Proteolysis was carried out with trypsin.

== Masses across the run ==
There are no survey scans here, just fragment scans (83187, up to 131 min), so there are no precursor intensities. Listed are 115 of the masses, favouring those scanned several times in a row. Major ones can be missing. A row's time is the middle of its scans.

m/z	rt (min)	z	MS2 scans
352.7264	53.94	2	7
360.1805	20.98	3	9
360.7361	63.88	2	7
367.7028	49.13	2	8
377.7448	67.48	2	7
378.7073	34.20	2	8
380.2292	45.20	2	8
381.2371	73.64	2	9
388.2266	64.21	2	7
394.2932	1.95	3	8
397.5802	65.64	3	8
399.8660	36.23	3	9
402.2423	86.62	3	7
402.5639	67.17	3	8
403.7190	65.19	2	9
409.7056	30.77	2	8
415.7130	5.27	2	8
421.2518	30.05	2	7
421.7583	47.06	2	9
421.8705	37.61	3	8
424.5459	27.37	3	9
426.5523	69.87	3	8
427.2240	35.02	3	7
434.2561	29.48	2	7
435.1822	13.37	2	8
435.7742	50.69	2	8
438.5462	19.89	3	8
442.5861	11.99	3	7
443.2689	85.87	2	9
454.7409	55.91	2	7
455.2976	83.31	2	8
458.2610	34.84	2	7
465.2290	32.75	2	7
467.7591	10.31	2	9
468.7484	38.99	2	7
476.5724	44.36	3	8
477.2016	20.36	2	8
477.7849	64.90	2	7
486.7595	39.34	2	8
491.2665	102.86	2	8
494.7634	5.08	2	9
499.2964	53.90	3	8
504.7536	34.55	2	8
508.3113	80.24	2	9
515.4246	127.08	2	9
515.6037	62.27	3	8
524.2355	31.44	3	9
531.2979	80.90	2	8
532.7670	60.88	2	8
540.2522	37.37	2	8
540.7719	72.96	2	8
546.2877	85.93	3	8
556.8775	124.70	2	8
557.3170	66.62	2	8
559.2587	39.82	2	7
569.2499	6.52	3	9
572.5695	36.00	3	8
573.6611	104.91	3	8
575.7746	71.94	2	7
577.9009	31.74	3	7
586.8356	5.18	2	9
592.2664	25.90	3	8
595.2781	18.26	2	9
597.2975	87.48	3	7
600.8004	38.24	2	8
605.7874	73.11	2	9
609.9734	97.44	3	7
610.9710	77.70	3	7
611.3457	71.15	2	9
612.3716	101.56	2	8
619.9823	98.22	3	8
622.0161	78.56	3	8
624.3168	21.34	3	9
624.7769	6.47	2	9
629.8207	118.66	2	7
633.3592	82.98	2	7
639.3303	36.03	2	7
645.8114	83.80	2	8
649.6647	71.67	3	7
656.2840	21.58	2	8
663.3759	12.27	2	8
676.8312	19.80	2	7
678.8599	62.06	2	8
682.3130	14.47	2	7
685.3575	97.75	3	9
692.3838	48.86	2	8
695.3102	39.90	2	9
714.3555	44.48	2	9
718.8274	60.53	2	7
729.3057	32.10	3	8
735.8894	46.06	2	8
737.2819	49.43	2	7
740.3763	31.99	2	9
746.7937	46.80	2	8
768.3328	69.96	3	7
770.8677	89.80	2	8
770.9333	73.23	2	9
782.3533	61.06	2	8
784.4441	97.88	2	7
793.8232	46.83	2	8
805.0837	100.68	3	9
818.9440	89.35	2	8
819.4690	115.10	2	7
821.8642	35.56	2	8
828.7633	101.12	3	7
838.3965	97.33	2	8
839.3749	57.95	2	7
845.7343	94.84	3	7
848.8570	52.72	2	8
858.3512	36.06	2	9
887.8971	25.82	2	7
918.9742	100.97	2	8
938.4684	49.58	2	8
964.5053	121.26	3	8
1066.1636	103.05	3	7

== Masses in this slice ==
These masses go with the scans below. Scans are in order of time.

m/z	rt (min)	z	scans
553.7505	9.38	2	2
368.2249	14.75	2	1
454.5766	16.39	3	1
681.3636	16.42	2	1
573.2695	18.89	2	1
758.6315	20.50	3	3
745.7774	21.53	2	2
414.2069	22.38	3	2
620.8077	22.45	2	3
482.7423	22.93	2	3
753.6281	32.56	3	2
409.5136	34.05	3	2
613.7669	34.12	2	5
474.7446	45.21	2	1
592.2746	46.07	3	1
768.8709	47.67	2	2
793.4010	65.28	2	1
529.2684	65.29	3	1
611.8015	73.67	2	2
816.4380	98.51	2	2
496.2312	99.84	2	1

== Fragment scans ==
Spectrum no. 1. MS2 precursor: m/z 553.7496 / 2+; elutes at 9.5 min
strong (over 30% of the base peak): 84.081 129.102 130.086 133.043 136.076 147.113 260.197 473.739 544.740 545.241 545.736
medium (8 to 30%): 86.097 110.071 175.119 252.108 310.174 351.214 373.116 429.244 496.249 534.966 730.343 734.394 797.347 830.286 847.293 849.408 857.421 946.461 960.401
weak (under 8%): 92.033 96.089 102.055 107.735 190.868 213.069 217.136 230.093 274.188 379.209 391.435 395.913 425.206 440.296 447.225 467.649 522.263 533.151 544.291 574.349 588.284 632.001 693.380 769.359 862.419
Candidate: C(+57.02)PDC(+57.02)GKEIK, probability 65%; C(+57.02)PDC(+57.02)GKELK, probability 30%
These differ only by I and L, which have the same mass.
Peak identities, taking the likeliest candidate: [(129.102, "y1-H2O"), (147.113, "y1"), (545.241, "prec-NH3^2+"), (544.740, "prec-H2O^2+"), (84.081, "imm(K-NH3)"), (473.739, "y8^2+"), (260.197, "y2"), (130.086, "y1-NH3"), (133.043, "a1"), (373.116, "b3"), (86.097, "imm(L/I)"), (849.408, "y7"), (847.293, "b7"), (734.394, "y6"), (830.286, "b7-NH3"), (960.401, "b8"), (946.461, "y8"), (425.206, "y7^2+"), (230.093, "a2"), (574.349, "y5"), (102.055, "imm(E)"), (533.151, "b4")]

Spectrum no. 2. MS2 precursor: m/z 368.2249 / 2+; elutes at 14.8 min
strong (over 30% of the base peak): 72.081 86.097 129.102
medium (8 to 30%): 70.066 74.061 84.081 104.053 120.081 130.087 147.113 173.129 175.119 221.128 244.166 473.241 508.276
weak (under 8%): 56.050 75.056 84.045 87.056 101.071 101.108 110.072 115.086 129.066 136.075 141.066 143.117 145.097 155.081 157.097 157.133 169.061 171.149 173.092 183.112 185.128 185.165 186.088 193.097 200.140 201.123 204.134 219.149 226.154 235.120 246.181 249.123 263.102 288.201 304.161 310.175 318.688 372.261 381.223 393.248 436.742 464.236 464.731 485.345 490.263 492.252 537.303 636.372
Candidate: TAAVFVK, probability 50%; another sequence or form, probability 50%
Peak identities: [(129.102, "y1-H2O"), (72.081, "imm(V)"), (84.081, "imm(K-NH3)"), (147.113, "y1"), (120.081, "imm(F)"), (130.087, "y1-NH3"), (74.061, "a1"), (246.181, "y2"), (173.092, "b2"), (145.097, "a2"), (393.248, "y3"), (101.108, "imm(K)"), (155.081, "b2-H2O"), (490.263, "b5")]

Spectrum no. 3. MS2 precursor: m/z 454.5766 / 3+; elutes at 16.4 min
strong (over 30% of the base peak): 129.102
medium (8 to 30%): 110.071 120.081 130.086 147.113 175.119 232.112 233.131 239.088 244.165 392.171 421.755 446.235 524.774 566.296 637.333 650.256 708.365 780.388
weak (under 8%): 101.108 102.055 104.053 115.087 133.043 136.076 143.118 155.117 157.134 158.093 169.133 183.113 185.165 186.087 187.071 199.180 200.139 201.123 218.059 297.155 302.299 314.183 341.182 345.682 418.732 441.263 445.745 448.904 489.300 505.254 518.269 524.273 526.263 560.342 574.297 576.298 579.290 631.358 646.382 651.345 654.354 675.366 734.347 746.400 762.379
Candidate: KANPDKAALYDR, probability 99%
Peak identities: [(175.119, "y1"), (637.333, "y5"), (708.365, "y6"), (566.296, "y4"), (524.774, "y9^2+"), (526.263, "b5"), (297.155, "b3-NH3"), (136.076, "imm(Y)"), (200.139, "b2"), (158.093, "y1-NH3"), (183.113, "b2-NH3"), (654.354, "b6"), (448.904, "prec-NH3^3+"), (341.182, "int. PDK"), (101.108, "a1"), (345.682, "y6-H2O^2+"), (314.183, "b3"), (418.732, "y7^2+")]

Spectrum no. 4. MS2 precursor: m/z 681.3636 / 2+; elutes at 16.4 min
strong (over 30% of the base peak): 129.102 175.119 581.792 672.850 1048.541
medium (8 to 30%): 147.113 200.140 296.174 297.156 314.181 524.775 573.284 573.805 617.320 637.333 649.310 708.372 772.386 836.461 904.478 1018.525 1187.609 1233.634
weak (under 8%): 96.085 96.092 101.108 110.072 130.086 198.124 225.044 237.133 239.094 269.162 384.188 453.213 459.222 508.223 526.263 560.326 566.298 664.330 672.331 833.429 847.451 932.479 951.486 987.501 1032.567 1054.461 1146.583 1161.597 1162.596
Same neutral mass as scan 3, in a different charge state and at about the same time. Shared peaks include scan 3's b2, b3, b5, y1, y4, y5, y6 and y9^2+.
Candidate: KANPDKAALYDR, probability 99%
Peak identities: [(1048.541, "y9"), (672.850, "prec-NH3^2+"), (175.119, "y1"), (581.792, "y10^2+"), (314.181, "b3"), (708.372, "y6"), (617.320, "y11^2+"), (524.775, "y9^2+"), (836.461, "y7"), (200.140, "b2"), (637.333, "y5"), (297.156, "b3-NH3"), (296.174, "b3-H2O"), (1233.634, "y11"), (573.284, "y10-NH3^2+"), (1187.609, "b11"), (1162.596, "y10"), (526.263, "b5"), (951.486, "y8"), (566.298, "y4"), (453.213, "y3"), (101.108, "a1")]

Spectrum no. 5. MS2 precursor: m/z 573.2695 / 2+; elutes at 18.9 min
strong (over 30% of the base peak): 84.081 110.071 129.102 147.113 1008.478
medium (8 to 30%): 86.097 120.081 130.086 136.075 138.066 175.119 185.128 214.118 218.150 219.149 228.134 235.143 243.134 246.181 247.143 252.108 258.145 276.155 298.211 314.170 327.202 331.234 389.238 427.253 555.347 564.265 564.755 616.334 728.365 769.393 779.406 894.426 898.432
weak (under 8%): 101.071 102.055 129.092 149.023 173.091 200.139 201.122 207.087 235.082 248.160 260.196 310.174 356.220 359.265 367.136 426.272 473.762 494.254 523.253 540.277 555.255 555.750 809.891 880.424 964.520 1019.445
Candidate: HNDYSAPVSR, probability 99%
Peak identities: [(110.071, "imm(H)"), (1008.478, "y9"), (252.108, "b2"), (894.426, "y8"), (175.119, "y1"), (779.406, "y7"), (564.755, "prec-NH3^2+"), (136.075, "imm(Y)"), (564.265, "prec-H2O^2+"), (616.334, "y6"), (367.136, "b3"), (235.082, "b2-NH3")]

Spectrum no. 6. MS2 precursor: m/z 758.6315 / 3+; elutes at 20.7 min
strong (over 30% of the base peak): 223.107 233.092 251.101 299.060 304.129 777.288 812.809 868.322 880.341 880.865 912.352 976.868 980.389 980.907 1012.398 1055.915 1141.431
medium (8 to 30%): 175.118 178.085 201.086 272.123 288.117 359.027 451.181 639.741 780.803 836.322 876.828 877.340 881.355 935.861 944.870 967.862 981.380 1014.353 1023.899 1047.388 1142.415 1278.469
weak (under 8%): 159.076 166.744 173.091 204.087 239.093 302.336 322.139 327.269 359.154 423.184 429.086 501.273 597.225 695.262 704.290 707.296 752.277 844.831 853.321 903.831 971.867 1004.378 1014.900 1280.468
Candidate: YSAEAQAM(+15.99)QHQC(+57.02)TC(+57.02)C(+57.02)QER, probability 98%
Peak identities: [(912.352, "y14^2+"), (223.107, "a2"), (1012.398, "y16^2+"), (812.809, "y12^2+"), (233.092, "b2-H2O"), (1055.915, "y17^2+"), (868.322, "y13-NH3^2+"), (980.389, "y16-CH4SO^2+"), (976.868, "y15^2+"), (304.129, "b3-H2O"), (251.101, "b2"), (1141.431, "y8"), (777.288, "y11^2+"), (1278.469, "y9"), (876.828, "y13^2+"), (201.086, "int. AE"), (944.870, "y15-CH4SO^2+"), (175.118, "y1"), (780.803, "y12-CH4SO^2+"), (967.862, "y15-H2O^2+"), (451.181, "b4"), (639.741, "y9^2+"), (288.117, "y4-NH3^2+"), (1047.388, "y17-NH3^2+"), (272.123, "int. AEA"), (853.321, "y6"), (322.139, "b3"), (752.277, "y5"), (359.154, "int. SAEA"), (695.262, "y10-NH3^2+"), (159.076, "int. SA"), (173.091, "int. AE-CO"), (844.831, "y13-CH4SO^2+"), (423.184, "a4"), (903.831, "y14-NH3^2+"), (704.290, "b7-NH3")]

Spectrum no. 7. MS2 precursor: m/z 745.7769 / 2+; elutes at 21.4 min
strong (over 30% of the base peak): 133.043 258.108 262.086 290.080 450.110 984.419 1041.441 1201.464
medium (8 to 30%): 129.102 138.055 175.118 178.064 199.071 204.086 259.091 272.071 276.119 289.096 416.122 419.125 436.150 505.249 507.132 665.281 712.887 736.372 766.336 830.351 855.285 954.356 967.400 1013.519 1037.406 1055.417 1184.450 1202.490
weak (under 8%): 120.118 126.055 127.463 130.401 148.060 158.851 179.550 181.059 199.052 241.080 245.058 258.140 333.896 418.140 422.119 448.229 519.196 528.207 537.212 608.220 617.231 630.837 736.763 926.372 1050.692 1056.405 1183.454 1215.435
Candidate: C(+57.02)EC(+57.02)GPGGHVTC(+57.02)QE, probability 99%
Peak identities: [(290.080, "b2"), (262.086, "a2"), (133.043, "a1"), (1041.441, "y10"), (1201.464, "y11"), (450.110, "b3"), (984.419, "y9"), (258.108, "y2-H2O"), (1184.450, "y11-NH3"), (855.285, "b8"), (419.125, "y3-NH3"), (276.119, "y2"), (436.150, "y3"), (259.091, "y2-NH3"), (289.096, "int. C(+57.02)Q"), (507.132, "b4"), (954.356, "b9"), (830.351, "y7"), (272.071, "b2-H2O"), (967.400, "y9-NH3"), (608.220, "b11^2+"), (736.763, "prec-H2O^2+"), (1183.454, "y11-H2O"), (448.229, "int. PGGHV"), (418.140, "y3-H2O"), (422.119, "a3"), (528.207, "b10^2+"), (148.060, "y1"), (1215.435, "b11")]

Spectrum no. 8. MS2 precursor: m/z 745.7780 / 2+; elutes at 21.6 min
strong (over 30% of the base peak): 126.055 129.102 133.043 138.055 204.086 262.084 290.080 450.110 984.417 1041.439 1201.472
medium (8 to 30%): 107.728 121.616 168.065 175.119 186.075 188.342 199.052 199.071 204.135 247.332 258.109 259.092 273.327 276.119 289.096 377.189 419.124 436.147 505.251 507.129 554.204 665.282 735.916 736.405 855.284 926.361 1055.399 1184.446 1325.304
Same precursor as scan 7 and at about the same time. Shared peaks include scan 7's b3, b4, b8, y2, y3, y9, y10 and y11.
Candidate: C(+57.02)EC(+57.02)GPGGHVTC(+57.02)QE, probability 99%
Peak identities: [(290.080, "b2"), (262.084, "a2"), (133.043, "a1"), (1041.439, "y10"), (450.110, "b3"), (984.417, "y9"), (1201.472, "y11"), (276.119, "y2"), (1055.399, "b10"), (259.092, "y2-NH3"), (258.109, "y2-H2O"), (855.284, "b8"), (289.096, "int. C(+57.02)Q"), (1184.446, "y11-NH3"), (419.124, "y3-NH3"), (436.147, "y3"), (507.129, "b4")]

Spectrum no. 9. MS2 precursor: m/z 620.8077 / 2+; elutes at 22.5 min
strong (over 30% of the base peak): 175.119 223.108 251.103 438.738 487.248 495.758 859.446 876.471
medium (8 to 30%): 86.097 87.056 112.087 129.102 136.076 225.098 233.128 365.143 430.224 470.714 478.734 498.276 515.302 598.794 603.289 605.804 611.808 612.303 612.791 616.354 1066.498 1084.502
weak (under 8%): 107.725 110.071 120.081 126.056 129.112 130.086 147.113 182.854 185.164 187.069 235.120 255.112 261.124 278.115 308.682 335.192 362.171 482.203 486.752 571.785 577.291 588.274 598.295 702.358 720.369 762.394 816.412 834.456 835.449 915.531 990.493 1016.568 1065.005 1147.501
Candidate: SYNPYTPSRR, probability 98%
Peak identities: [(438.738, "y7^2+"), (223.108, "a2"), (175.119, "y1"), (495.758, "y8^2+"), (251.103, "b2"), (859.446, "y7-NH3"), (876.471, "y7"), (487.248, "y8-NH3^2+"), (612.303, "prec-NH3^2+"), (611.808, "prec-H2O^2+"), (515.302, "y4"), (498.276, "y4-NH3"), (87.056, "imm(N)"), (430.224, "y7-NH3^2+"), (136.076, "imm(Y)"), (365.143, "b3"), (616.354, "y5"), (1066.498, "b9"), (112.087, "imm(R-NH3)"), (233.128, "int. PY-CO"), (702.358, "int. PYTPSR"), (261.124, "int. PY"), (577.291, "y9^2+"), (362.171, "int. PYT"), (486.752, "y8-H2O^2+"), (278.115, "int. YN"), (308.682, "y5^2+"), (762.394, "y6-NH3"), (129.112, "imm(R)")]

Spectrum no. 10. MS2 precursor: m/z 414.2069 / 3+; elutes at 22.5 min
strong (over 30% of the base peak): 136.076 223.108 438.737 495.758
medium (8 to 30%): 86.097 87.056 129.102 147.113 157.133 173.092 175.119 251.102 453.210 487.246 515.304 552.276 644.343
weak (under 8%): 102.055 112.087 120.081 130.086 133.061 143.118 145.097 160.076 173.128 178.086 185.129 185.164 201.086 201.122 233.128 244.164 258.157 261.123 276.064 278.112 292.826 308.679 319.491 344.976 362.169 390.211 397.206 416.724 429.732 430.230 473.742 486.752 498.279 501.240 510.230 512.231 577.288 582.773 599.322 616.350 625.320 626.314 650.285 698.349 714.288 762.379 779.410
The same neutral mass as scan 9, at another charge and at about the same time. Recurring here: that scan's b2, y1, y4, y5, y5^2+, y7^2+, y8^2+ and y9^2+.
Candidate: SYNPYTPSRR, probability 99%
Peak identities: [(223.108, "a2"), (438.737, "y7^2+"), (495.758, "y8^2+"), (136.076, "imm(Y)"), (175.119, "y1"), (251.102, "b2"), (487.246, "y8-NH3^2+"), (87.056, "imm(N)"), (515.304, "y4"), (233.128, "int. PY-CO"), (498.279, "y4-NH3"), (486.752, "y8-H2O^2+"), (616.350, "y5"), (261.123, "int. PY"), (599.322, "y5-NH3"), (278.112, "int. YN"), (577.288, "y9^2+"), (390.211, "y6^2+"), (258.157, "y4^2+"), (308.679, "y5^2+"), (362.169, "int. PYT"), (429.732, "y7-H2O^2+"), (112.087, "imm(R-NH3)"), (779.410, "y6"), (292.826, "y7^3+")]

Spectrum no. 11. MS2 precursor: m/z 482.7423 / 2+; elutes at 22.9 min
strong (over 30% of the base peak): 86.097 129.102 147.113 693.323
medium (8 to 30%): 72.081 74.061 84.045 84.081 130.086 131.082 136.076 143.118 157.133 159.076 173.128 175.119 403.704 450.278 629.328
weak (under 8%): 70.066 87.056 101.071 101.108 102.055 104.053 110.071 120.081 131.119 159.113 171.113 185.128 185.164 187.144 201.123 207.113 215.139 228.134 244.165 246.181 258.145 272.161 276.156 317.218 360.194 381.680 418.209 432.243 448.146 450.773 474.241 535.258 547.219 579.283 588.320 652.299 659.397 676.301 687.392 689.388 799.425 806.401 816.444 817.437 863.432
Candidate: TGINM(+15.99)DAVK, probability 99%
Peak identities: [(86.097, "imm(L/I)"), (129.102, "y1-H2O"), (693.323, "y6"), (147.113, "y1"), (84.081, "imm(K-NH3)"), (74.061, "a1"), (72.081, "imm(V)"), (159.076, "b2"), (130.086, "y1-NH3"), (143.118, "int. GI-CO"), (629.328, "y6-CH4SO"), (131.082, "a2"), (403.704, "y7^2+"), (171.113, "int. GI"), (246.181, "y2"), (806.401, "y7"), (317.218, "y3"), (87.056, "imm(N)"), (579.283, "y5"), (863.432, "y8"), (272.161, "b3"), (432.243, "y4"), (104.053, "imm(M)"), (244.165, "a3"), (448.146, "int. NM(+15.99)DA"), (228.134, "int. IN"), (101.108, "imm(K)"), (799.425, "y8-CH4SO"), (676.301, "y6-NH3")]

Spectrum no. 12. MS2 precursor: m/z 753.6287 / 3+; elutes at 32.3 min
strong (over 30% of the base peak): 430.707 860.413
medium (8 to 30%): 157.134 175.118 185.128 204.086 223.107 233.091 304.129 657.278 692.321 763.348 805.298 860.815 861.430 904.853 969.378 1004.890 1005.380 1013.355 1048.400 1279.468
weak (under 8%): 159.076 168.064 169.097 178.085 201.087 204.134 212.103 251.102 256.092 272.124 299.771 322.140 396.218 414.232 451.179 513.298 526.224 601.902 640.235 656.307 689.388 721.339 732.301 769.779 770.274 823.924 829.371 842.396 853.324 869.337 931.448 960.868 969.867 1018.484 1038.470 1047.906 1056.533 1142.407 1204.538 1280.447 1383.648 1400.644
Against scan 6, the neutral mass is about 15.01 Da lighter. Recurring here: scan 6's b2, b3, b4, y1 and y6. Moved by the same mass, divided by the ion's charge: that scan's y11^2+ to 769.779, y12^2+ to 805.298, y13^2+ to 869.337, y14^2+ to 904.853, y15^2+ to 969.378.
Candidate: YSAEAQAMQHQ(+0.98)C(+57.02)TC(+57.02)C(+57.02)QER, probability 99%
Peak identities: [(1004.890, "y16^2+"), (904.853, "y14^2+"), (223.107, "a2"), (969.378, "y15^2+"), (1048.400, "y17^2+"), (233.091, "b2-H2O"), (860.815, "y13-NH3^2+"), (805.298, "y12^2+"), (1013.355, "y7"), (175.118, "y1"), (304.129, "b3-H2O"), (1279.468, "y9"), (251.102, "b2"), (1142.407, "y8"), (770.274, "y11^2+ iso1"), (640.235, "y9^2+"), (322.140, "b3"), (869.337, "y13^2+"), (769.779, "y11^2+"), (853.324, "y6"), (960.868, "y15-NH3^2+"), (272.124, "int. AEA"), (451.179, "b4")]

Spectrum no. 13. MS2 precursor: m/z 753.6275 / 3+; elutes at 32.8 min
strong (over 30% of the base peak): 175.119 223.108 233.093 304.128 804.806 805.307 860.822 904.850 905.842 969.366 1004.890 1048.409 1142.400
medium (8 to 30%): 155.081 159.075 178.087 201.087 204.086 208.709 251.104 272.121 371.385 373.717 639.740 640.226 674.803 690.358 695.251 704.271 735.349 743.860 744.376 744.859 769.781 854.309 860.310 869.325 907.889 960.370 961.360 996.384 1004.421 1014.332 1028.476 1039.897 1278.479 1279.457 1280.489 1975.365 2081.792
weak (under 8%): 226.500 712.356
The same precursor as scan 12. A modification may sit on another residue here, which would move the fragments between the two sites. The peaks in common include that scan's y9^2+, y11^2+, y12^2+, y13^2+, y14^2+, y15^2+, y16^2+ and y17^2+.
Candidate: YSAEAQAMQHQC(+57.02)TC(+57.02)C(+57.02)Q(+0.98)ER, probability 95%
Peak identities: [(904.850, "y14^2+"), (1004.890, "y16^2+"), (223.108, "a2"), (805.307, "y12^2+"), (1048.409, "y17^2+"), (233.093, "b2-H2O"), (969.366, "y15^2+"), (304.128, "b3-H2O"), (860.822, "y13-NH3^2+"), (1142.400, "y8"), (175.119, "y1"), (251.104, "b2"), (860.310, "y13-H2O^2+"), (201.087, "int. AE"), (869.325, "y13^2+"), (1039.897, "y17-NH3^2+"), (1279.457, "y9"), (640.226, "y9^2+"), (1014.332, "y7"), (704.271, "y10^2+"), (854.309, "y6"), (960.370, "y15-H2O^2+"), (272.121, "int. AEA"), (996.384, "y16-NH3^2+"), (769.781, "y11^2+"), (695.251, "y10-H2O^2+"), (159.075, "int. SA")]

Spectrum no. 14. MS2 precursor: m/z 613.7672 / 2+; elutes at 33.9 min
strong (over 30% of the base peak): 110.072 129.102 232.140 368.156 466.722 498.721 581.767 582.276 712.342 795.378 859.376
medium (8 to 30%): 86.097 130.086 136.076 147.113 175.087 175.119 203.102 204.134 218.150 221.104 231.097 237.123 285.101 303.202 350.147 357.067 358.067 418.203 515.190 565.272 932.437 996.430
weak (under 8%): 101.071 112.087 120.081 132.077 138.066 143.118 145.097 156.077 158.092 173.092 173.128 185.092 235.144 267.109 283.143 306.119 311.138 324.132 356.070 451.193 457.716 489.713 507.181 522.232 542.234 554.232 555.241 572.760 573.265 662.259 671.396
Candidate: TEHM(+15.99)FFGEGR, probability 99%
Peak identities: [(498.721, "y8^2+"), (466.722, "y8-CH4SO^2+"), (110.072, "imm(H)"), (712.342, "y6"), (581.767, "prec-CH4SO^2+"), (795.378, "y7-CH4SO"), (368.156, "b3"), (859.376, "y7"), (232.140, "y2"), (565.272, "y5"), (418.203, "y4"), (203.102, "a2"), (932.437, "y8-CH4SO"), (175.119, "y1"), (350.147, "b3-H2O"), (515.190, "b4"), (285.101, "int. HM(+15.99)"), (231.097, "b2"), (996.430, "y8"), (662.259, "b5"), (489.713, "y8-H2O^2+"), (283.143, "y5^2+"), (451.193, "b4-CH4SO"), (120.081, "imm(F)"), (158.092, "y1-NH3"), (554.232, "y9-H2O^2+"), (267.109, "int. EH"), (112.087, "imm(R-NH3)")]

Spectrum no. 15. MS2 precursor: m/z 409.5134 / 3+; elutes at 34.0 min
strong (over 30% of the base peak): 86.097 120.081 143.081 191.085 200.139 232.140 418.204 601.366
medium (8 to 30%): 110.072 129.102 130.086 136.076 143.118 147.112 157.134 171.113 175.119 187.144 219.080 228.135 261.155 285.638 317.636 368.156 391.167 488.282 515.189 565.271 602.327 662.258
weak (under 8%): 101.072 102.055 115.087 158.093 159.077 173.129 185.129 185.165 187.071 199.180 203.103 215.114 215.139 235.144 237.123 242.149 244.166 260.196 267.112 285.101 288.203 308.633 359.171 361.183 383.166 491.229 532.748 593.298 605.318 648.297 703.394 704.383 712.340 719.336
Same neutral mass as scan 14, at another charge and at about the same time. Recurring here: scan 14's b3, b4, b5, y1, y2, y4, y5 and y6.
Candidate: TEHM(+15.99)FFGEGR, probability 99%
Peak identities: [(120.081, "imm(F)"), (418.204, "y4"), (232.140, "y2"), (175.119, "y1"), (565.271, "y5"), (515.189, "b4"), (110.072, "imm(H)"), (662.258, "b5"), (368.156, "b3"), (158.093, "y1-NH3"), (361.183, "y3"), (712.340, "y6"), (102.055, "imm(E)"), (215.114, "y2-NH3"), (203.103, "a2")]

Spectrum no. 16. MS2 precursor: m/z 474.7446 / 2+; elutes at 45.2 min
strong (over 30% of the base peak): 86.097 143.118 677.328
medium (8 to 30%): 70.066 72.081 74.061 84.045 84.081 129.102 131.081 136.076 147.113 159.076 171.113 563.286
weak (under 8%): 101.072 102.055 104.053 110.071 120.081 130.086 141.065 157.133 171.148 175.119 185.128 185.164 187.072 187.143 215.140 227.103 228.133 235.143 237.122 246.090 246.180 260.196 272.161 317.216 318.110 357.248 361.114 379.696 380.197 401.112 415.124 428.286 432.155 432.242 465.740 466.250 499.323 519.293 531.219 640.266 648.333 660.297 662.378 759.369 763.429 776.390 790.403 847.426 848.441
Compared with scan 11, the neutral mass is about 16.00 Da lighter. Shared peaks include that scan's b2, b3, y1, y2, y3 and y4. Shifted by that mass: scan 11's y5 to 563.286, y6 to 677.328, y7 to 790.403, y8 to 847.426.
Candidate: TGINMDAVK, probability 99%
Peak identities: [(86.097, "imm(L/I)"), (143.118, "int. GI-CO"), (677.328, "y6"), (159.076, "b2"), (129.102, "y1-H2O"), (147.113, "y1"), (74.061, "a1"), (84.081, "imm(K-NH3)"), (72.081, "imm(V)"), (171.113, "int. GI"), (563.286, "y5"), (131.081, "a2"), (130.086, "y1-NH3"), (317.216, "y3"), (432.155, "int. NMDA"), (187.072, "int. DA"), (847.426, "y8"), (790.403, "y7"), (432.242, "y4"), (246.180, "y2"), (660.297, "y6-NH3"), (228.133, "int. IN"), (361.114, "int. NMD"), (104.053, "imm(M)"), (272.161, "b3"), (318.110, "int. MDA"), (465.740, "prec-H2O^2+"), (246.090, "int. NM"), (141.065, "b2-H2O")]

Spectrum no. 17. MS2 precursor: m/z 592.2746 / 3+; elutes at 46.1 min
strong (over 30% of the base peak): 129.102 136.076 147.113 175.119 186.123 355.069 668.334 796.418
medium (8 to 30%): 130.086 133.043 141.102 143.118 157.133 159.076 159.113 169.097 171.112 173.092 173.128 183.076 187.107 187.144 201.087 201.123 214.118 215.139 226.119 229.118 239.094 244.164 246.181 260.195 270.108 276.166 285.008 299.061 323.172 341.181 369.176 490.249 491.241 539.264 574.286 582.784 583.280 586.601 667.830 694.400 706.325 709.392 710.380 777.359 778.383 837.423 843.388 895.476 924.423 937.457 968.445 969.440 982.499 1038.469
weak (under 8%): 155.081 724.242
Candidate: C(+57.02)PTQIHNFATDDEVK, probability 99%
Peak identities: [(129.102, "y1-H2O"), (147.113, "y1"), (130.086, "y1-NH3"), (133.043, "a1"), (777.359, "y7"), (706.325, "y6"), (246.181, "y2"), (369.176, "b6^2+"), (924.423, "y8"), (490.249, "y4"), (586.601, "prec-NH3^3+"), (1038.469, "y9")]

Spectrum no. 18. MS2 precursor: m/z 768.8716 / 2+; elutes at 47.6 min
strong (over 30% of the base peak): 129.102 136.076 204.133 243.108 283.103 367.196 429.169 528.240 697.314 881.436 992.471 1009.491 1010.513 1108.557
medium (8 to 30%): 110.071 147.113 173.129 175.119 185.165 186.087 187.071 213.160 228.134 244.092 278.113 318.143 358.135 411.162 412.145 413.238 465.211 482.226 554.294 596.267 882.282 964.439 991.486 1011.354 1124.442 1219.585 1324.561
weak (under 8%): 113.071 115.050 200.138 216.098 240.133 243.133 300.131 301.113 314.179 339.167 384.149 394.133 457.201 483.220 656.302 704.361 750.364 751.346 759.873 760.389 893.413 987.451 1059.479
Candidate: ADGGQVQLATNDYGK, probability 99%
Peak identities: [(881.436, "y8"), (992.471, "y9-NH3"), (1108.557, "y10"), (697.314, "y6"), (1009.491, "y9"), (367.196, "y3"), (243.108, "int. GGQ"), (129.102, "y1-H2O"), (283.103, "b4-H2O"), (136.076, "imm(Y)"), (429.169, "b5"), (204.133, "y2"), (528.240, "b6"), (596.267, "y5"), (147.113, "y1"), (412.145, "b5-NH3"), (187.071, "b2"), (482.226, "y4"), (358.135, "int. DGGQ"), (411.162, "b5-H2O"), (991.486, "y9-H2O"), (186.087, "int. GQ"), (228.134, "int. QV"), (1219.585, "y11-NH3"), (244.092, "b3"), (656.302, "b7"), (115.050, "int. GG"), (301.113, "b4"), (216.098, "a3"), (200.138, "int. QV-CO")]

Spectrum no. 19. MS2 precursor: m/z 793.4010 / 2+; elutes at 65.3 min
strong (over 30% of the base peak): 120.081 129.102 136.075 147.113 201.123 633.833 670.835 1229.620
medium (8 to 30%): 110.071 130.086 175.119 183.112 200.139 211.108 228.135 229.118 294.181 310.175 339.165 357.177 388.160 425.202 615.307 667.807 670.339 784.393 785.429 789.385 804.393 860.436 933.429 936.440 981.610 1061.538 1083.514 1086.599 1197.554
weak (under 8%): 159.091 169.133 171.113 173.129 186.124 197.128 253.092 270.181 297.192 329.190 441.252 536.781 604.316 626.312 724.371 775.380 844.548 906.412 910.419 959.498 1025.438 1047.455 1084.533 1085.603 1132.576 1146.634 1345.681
Candidate: EVQPAKEEAYFFK, probability 99%
Peak identities: [(129.102, "y1-H2O"), (1229.620, "y10"), (147.113, "y1"), (136.075, "imm(Y)"), (201.123, "a2"), (670.835, "y11-NH3^2+"), (120.081, "imm(F)"), (784.393, "prec-H2O^2+"), (130.086, "y1-NH3"), (615.307, "y10^2+"), (211.108, "b2-H2O"), (294.181, "y2"), (339.165, "b3-H2O"), (670.339, "y11-H2O^2+"), (357.177, "b3"), (228.135, "int. VQ"), (229.118, "b2"), (933.429, "y7"), (804.393, "y6"), (1061.538, "y8"), (200.139, "int. AK"), (604.316, "y4"), (441.252, "y3"), (297.192, "int. PAK"), (626.312, "int. PAKEEA"), (1132.576, "y9")]

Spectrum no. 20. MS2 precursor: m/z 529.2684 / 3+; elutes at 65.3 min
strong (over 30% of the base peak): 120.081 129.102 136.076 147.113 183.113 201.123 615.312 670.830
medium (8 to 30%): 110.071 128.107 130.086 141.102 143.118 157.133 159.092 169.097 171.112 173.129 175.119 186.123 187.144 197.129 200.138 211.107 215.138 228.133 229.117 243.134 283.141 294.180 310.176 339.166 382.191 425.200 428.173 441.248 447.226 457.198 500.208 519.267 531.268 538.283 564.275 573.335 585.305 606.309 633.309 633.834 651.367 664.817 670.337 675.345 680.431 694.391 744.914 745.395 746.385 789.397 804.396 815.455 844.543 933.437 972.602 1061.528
The same neutral mass as scan 19, at another charge and at about the same time. Shared peaks include scan 19's b2, y1, y2, y3, y6, y7, y8 and y10^2+.
Candidate: EVQPAKEEAYFFK, probability 99%
Peak identities: [(129.102, "y1-H2O"), (201.123, "a2"), (615.312, "y10^2+"), (136.076, "imm(Y)"), (147.113, "y1"), (120.081, "imm(F)"), (670.830, "y11-NH3^2+"), (211.107, "b2-H2O"), (294.180, "y2"), (130.086, "y1-NH3"), (339.166, "b3-H2O"), (933.437, "y7"), (670.337, "y11-H2O^2+"), (141.102, "int. PA-CO"), (228.133, "int. VQ"), (441.248, "y3"), (229.117, "b2"), (531.268, "y8^2+"), (200.138, "int. AK"), (169.097, "int. PA"), (675.345, "y5"), (1061.528, "y8"), (606.309, "y10-H2O^2+"), (447.226, "b8-H2O^2+"), (564.275, "b10-H2O^2+"), (804.396, "y6")]

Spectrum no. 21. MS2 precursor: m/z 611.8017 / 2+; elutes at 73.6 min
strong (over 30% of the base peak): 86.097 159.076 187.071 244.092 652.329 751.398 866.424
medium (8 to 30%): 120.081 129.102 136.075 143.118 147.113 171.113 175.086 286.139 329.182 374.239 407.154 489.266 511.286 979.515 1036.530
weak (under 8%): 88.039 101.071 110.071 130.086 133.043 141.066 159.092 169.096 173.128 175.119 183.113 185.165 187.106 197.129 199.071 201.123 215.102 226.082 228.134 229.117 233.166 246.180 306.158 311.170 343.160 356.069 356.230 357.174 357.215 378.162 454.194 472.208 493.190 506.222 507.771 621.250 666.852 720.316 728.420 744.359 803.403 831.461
Candidate: DAGLDVYDQVK, probability 99%
Peak identities: [(244.092, "b3"), (866.424, "y7"), (159.076, "a2"), (187.071, "b2"), (86.097, "imm(L/I)"), (652.329, "y5"), (751.398, "y6"), (143.118, "int. GL-CO"), (1036.530, "y9"), (286.139, "int. GLD"), (129.102, "y1-H2O"), (489.266, "y4"), (147.113, "y1"), (171.113, "int. GL"), (374.239, "y3"), (329.182, "a4"), (979.515, "y8"), (136.075, "imm(Y)"), (407.154, "int. YDQ"), (357.174, "b4"), (246.180, "y2"), (130.086, "y1-NH3"), (357.215, "y3-NH3"), (215.102, "int. DV"), (201.123, "int. LD-CO"), (101.071, "imm(Q)"), (229.117, "int. LD"), (228.134, "int. QV"), (378.162, "int. DVY"), (454.194, "b5-H2O"), (356.230, "y3-H2O"), (343.160, "int. DQV"), (472.208, "b5"), (506.222, "int. VYDQ"), (226.082, "b3-H2O"), (493.190, "int. DVYD"), (88.039, "a1"), (187.106, "int. DV-CO")]

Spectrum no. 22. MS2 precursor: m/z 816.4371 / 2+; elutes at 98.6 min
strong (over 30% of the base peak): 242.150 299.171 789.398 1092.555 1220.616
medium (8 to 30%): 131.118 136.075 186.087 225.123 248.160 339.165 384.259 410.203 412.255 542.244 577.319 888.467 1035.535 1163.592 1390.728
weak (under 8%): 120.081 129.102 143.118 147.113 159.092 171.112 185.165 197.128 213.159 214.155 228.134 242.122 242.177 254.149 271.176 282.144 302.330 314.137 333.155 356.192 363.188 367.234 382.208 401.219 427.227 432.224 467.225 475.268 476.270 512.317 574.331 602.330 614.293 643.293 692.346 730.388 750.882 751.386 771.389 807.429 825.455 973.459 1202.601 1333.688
Candidate: IQGIGAGFVPDTLDTK, probability 99%
Peak identities: [(789.398, "y7"), (299.171, "b3"), (1220.616, "y12"), (242.150, "b2"), (1092.555, "y10"), (1390.728, "y14"), (888.467, "y8"), (384.259, "a4"), (577.319, "y5"), (542.244, "int. PDTLD"), (1163.592, "y11"), (1035.535, "y9"), (225.123, "b2-NH3"), (248.160, "y2"), (186.087, "int. QG"), (412.255, "b4"), (282.144, "b3-NH3"), (363.188, "y3"), (771.389, "y7-H2O"), (271.176, "a3"), (129.102, "y1-H2O"), (476.270, "y4"), (147.113, "y1"), (1333.688, "y13"), (751.386, "y15-NH3^2+"), (143.118, "int. GI-CO"), (807.429, "prec-H2O^2+"), (750.882, "y15-H2O^2+"), (228.134, "int. GIG"), (120.081, "imm(F)"), (333.155, "int. GAGF"), (314.137, "int. PDT"), (356.192, "int. QGIG"), (214.155, "a2"), (692.346, "y6"), (171.112, "int. GI"), (1202.601, "y12-H2O"), (825.455, "b9-H2O"), (643.293, "int. PDTLDT"), (197.128, "int. VP"), (401.219, "int. GFVP")]

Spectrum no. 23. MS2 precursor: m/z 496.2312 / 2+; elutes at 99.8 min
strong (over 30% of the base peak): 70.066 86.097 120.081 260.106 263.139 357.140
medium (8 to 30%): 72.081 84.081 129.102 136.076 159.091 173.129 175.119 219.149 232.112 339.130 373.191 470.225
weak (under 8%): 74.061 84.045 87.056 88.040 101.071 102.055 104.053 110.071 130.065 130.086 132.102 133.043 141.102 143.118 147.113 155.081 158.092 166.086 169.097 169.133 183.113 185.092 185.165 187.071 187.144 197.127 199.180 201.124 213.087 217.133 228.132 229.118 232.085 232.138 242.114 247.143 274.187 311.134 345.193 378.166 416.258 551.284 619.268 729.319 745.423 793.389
Candidate: C(+57.02)VIPGSDPF, probability 95%
Peak identities: [(263.139, "y2"), (70.066, "imm(P)"), (357.140, "int. PGSD"), (86.097, "imm(L/I)"), (260.106, "b2"), (120.081, "imm(F)"), (232.112, "a2"), (72.081, "imm(V)"), (373.191, "b3"), (185.092, "int. DP-CO"), (155.081, "int. PG"), (242.114, "int. PGS"), (619.268, "y6"), (166.086, "y1"), (345.193, "a3"), (88.040, "imm(D)"), (213.087, "int. DP"), (378.166, "y3"), (133.043, "a1"), (729.319, "b7")]

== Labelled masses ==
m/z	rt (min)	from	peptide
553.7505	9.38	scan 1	C(+57.02)PDC(+57.02)GKEIK (I or L uncertain)
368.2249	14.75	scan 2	TAAVFVK (only a guess)
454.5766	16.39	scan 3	KANPDKAALYDR
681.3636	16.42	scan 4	KANPDKAALYDR
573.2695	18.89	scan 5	HNDYSAPVSR
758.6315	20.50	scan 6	YSAEAQAM(+15.99)QHQC(+57.02)TC(+57.02)C(+57.02)QER
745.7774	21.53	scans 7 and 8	C(+57.02)EC(+57.02)GPGGHVTC(+57.02)QE
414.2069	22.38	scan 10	SYNPYTPSRR
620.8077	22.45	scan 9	SYNPYTPSRR
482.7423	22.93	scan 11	TGINM(+15.99)DAVK
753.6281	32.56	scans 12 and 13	YSAEAQAMQHQ(+0.98)C(+57.02)TC(+57.02)C(+57.02)QER
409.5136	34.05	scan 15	TEHM(+15.99)FFGEGR
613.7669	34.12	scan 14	TEHM(+15.99)FFGEGR
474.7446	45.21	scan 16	TGINMDAVK
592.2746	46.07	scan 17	C(+57.02)PTQIHNFATDDEVK
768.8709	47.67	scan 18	ADGGQVQLATNDYGK
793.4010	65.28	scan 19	EVQPAKEEAYFFK
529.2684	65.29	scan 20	EVQPAKEEAYFFK
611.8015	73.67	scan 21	DAGLDVYDQVK
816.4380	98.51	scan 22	IQGIGAGFVPDTLDTK
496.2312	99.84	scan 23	C(+57.02)VIPGSDPF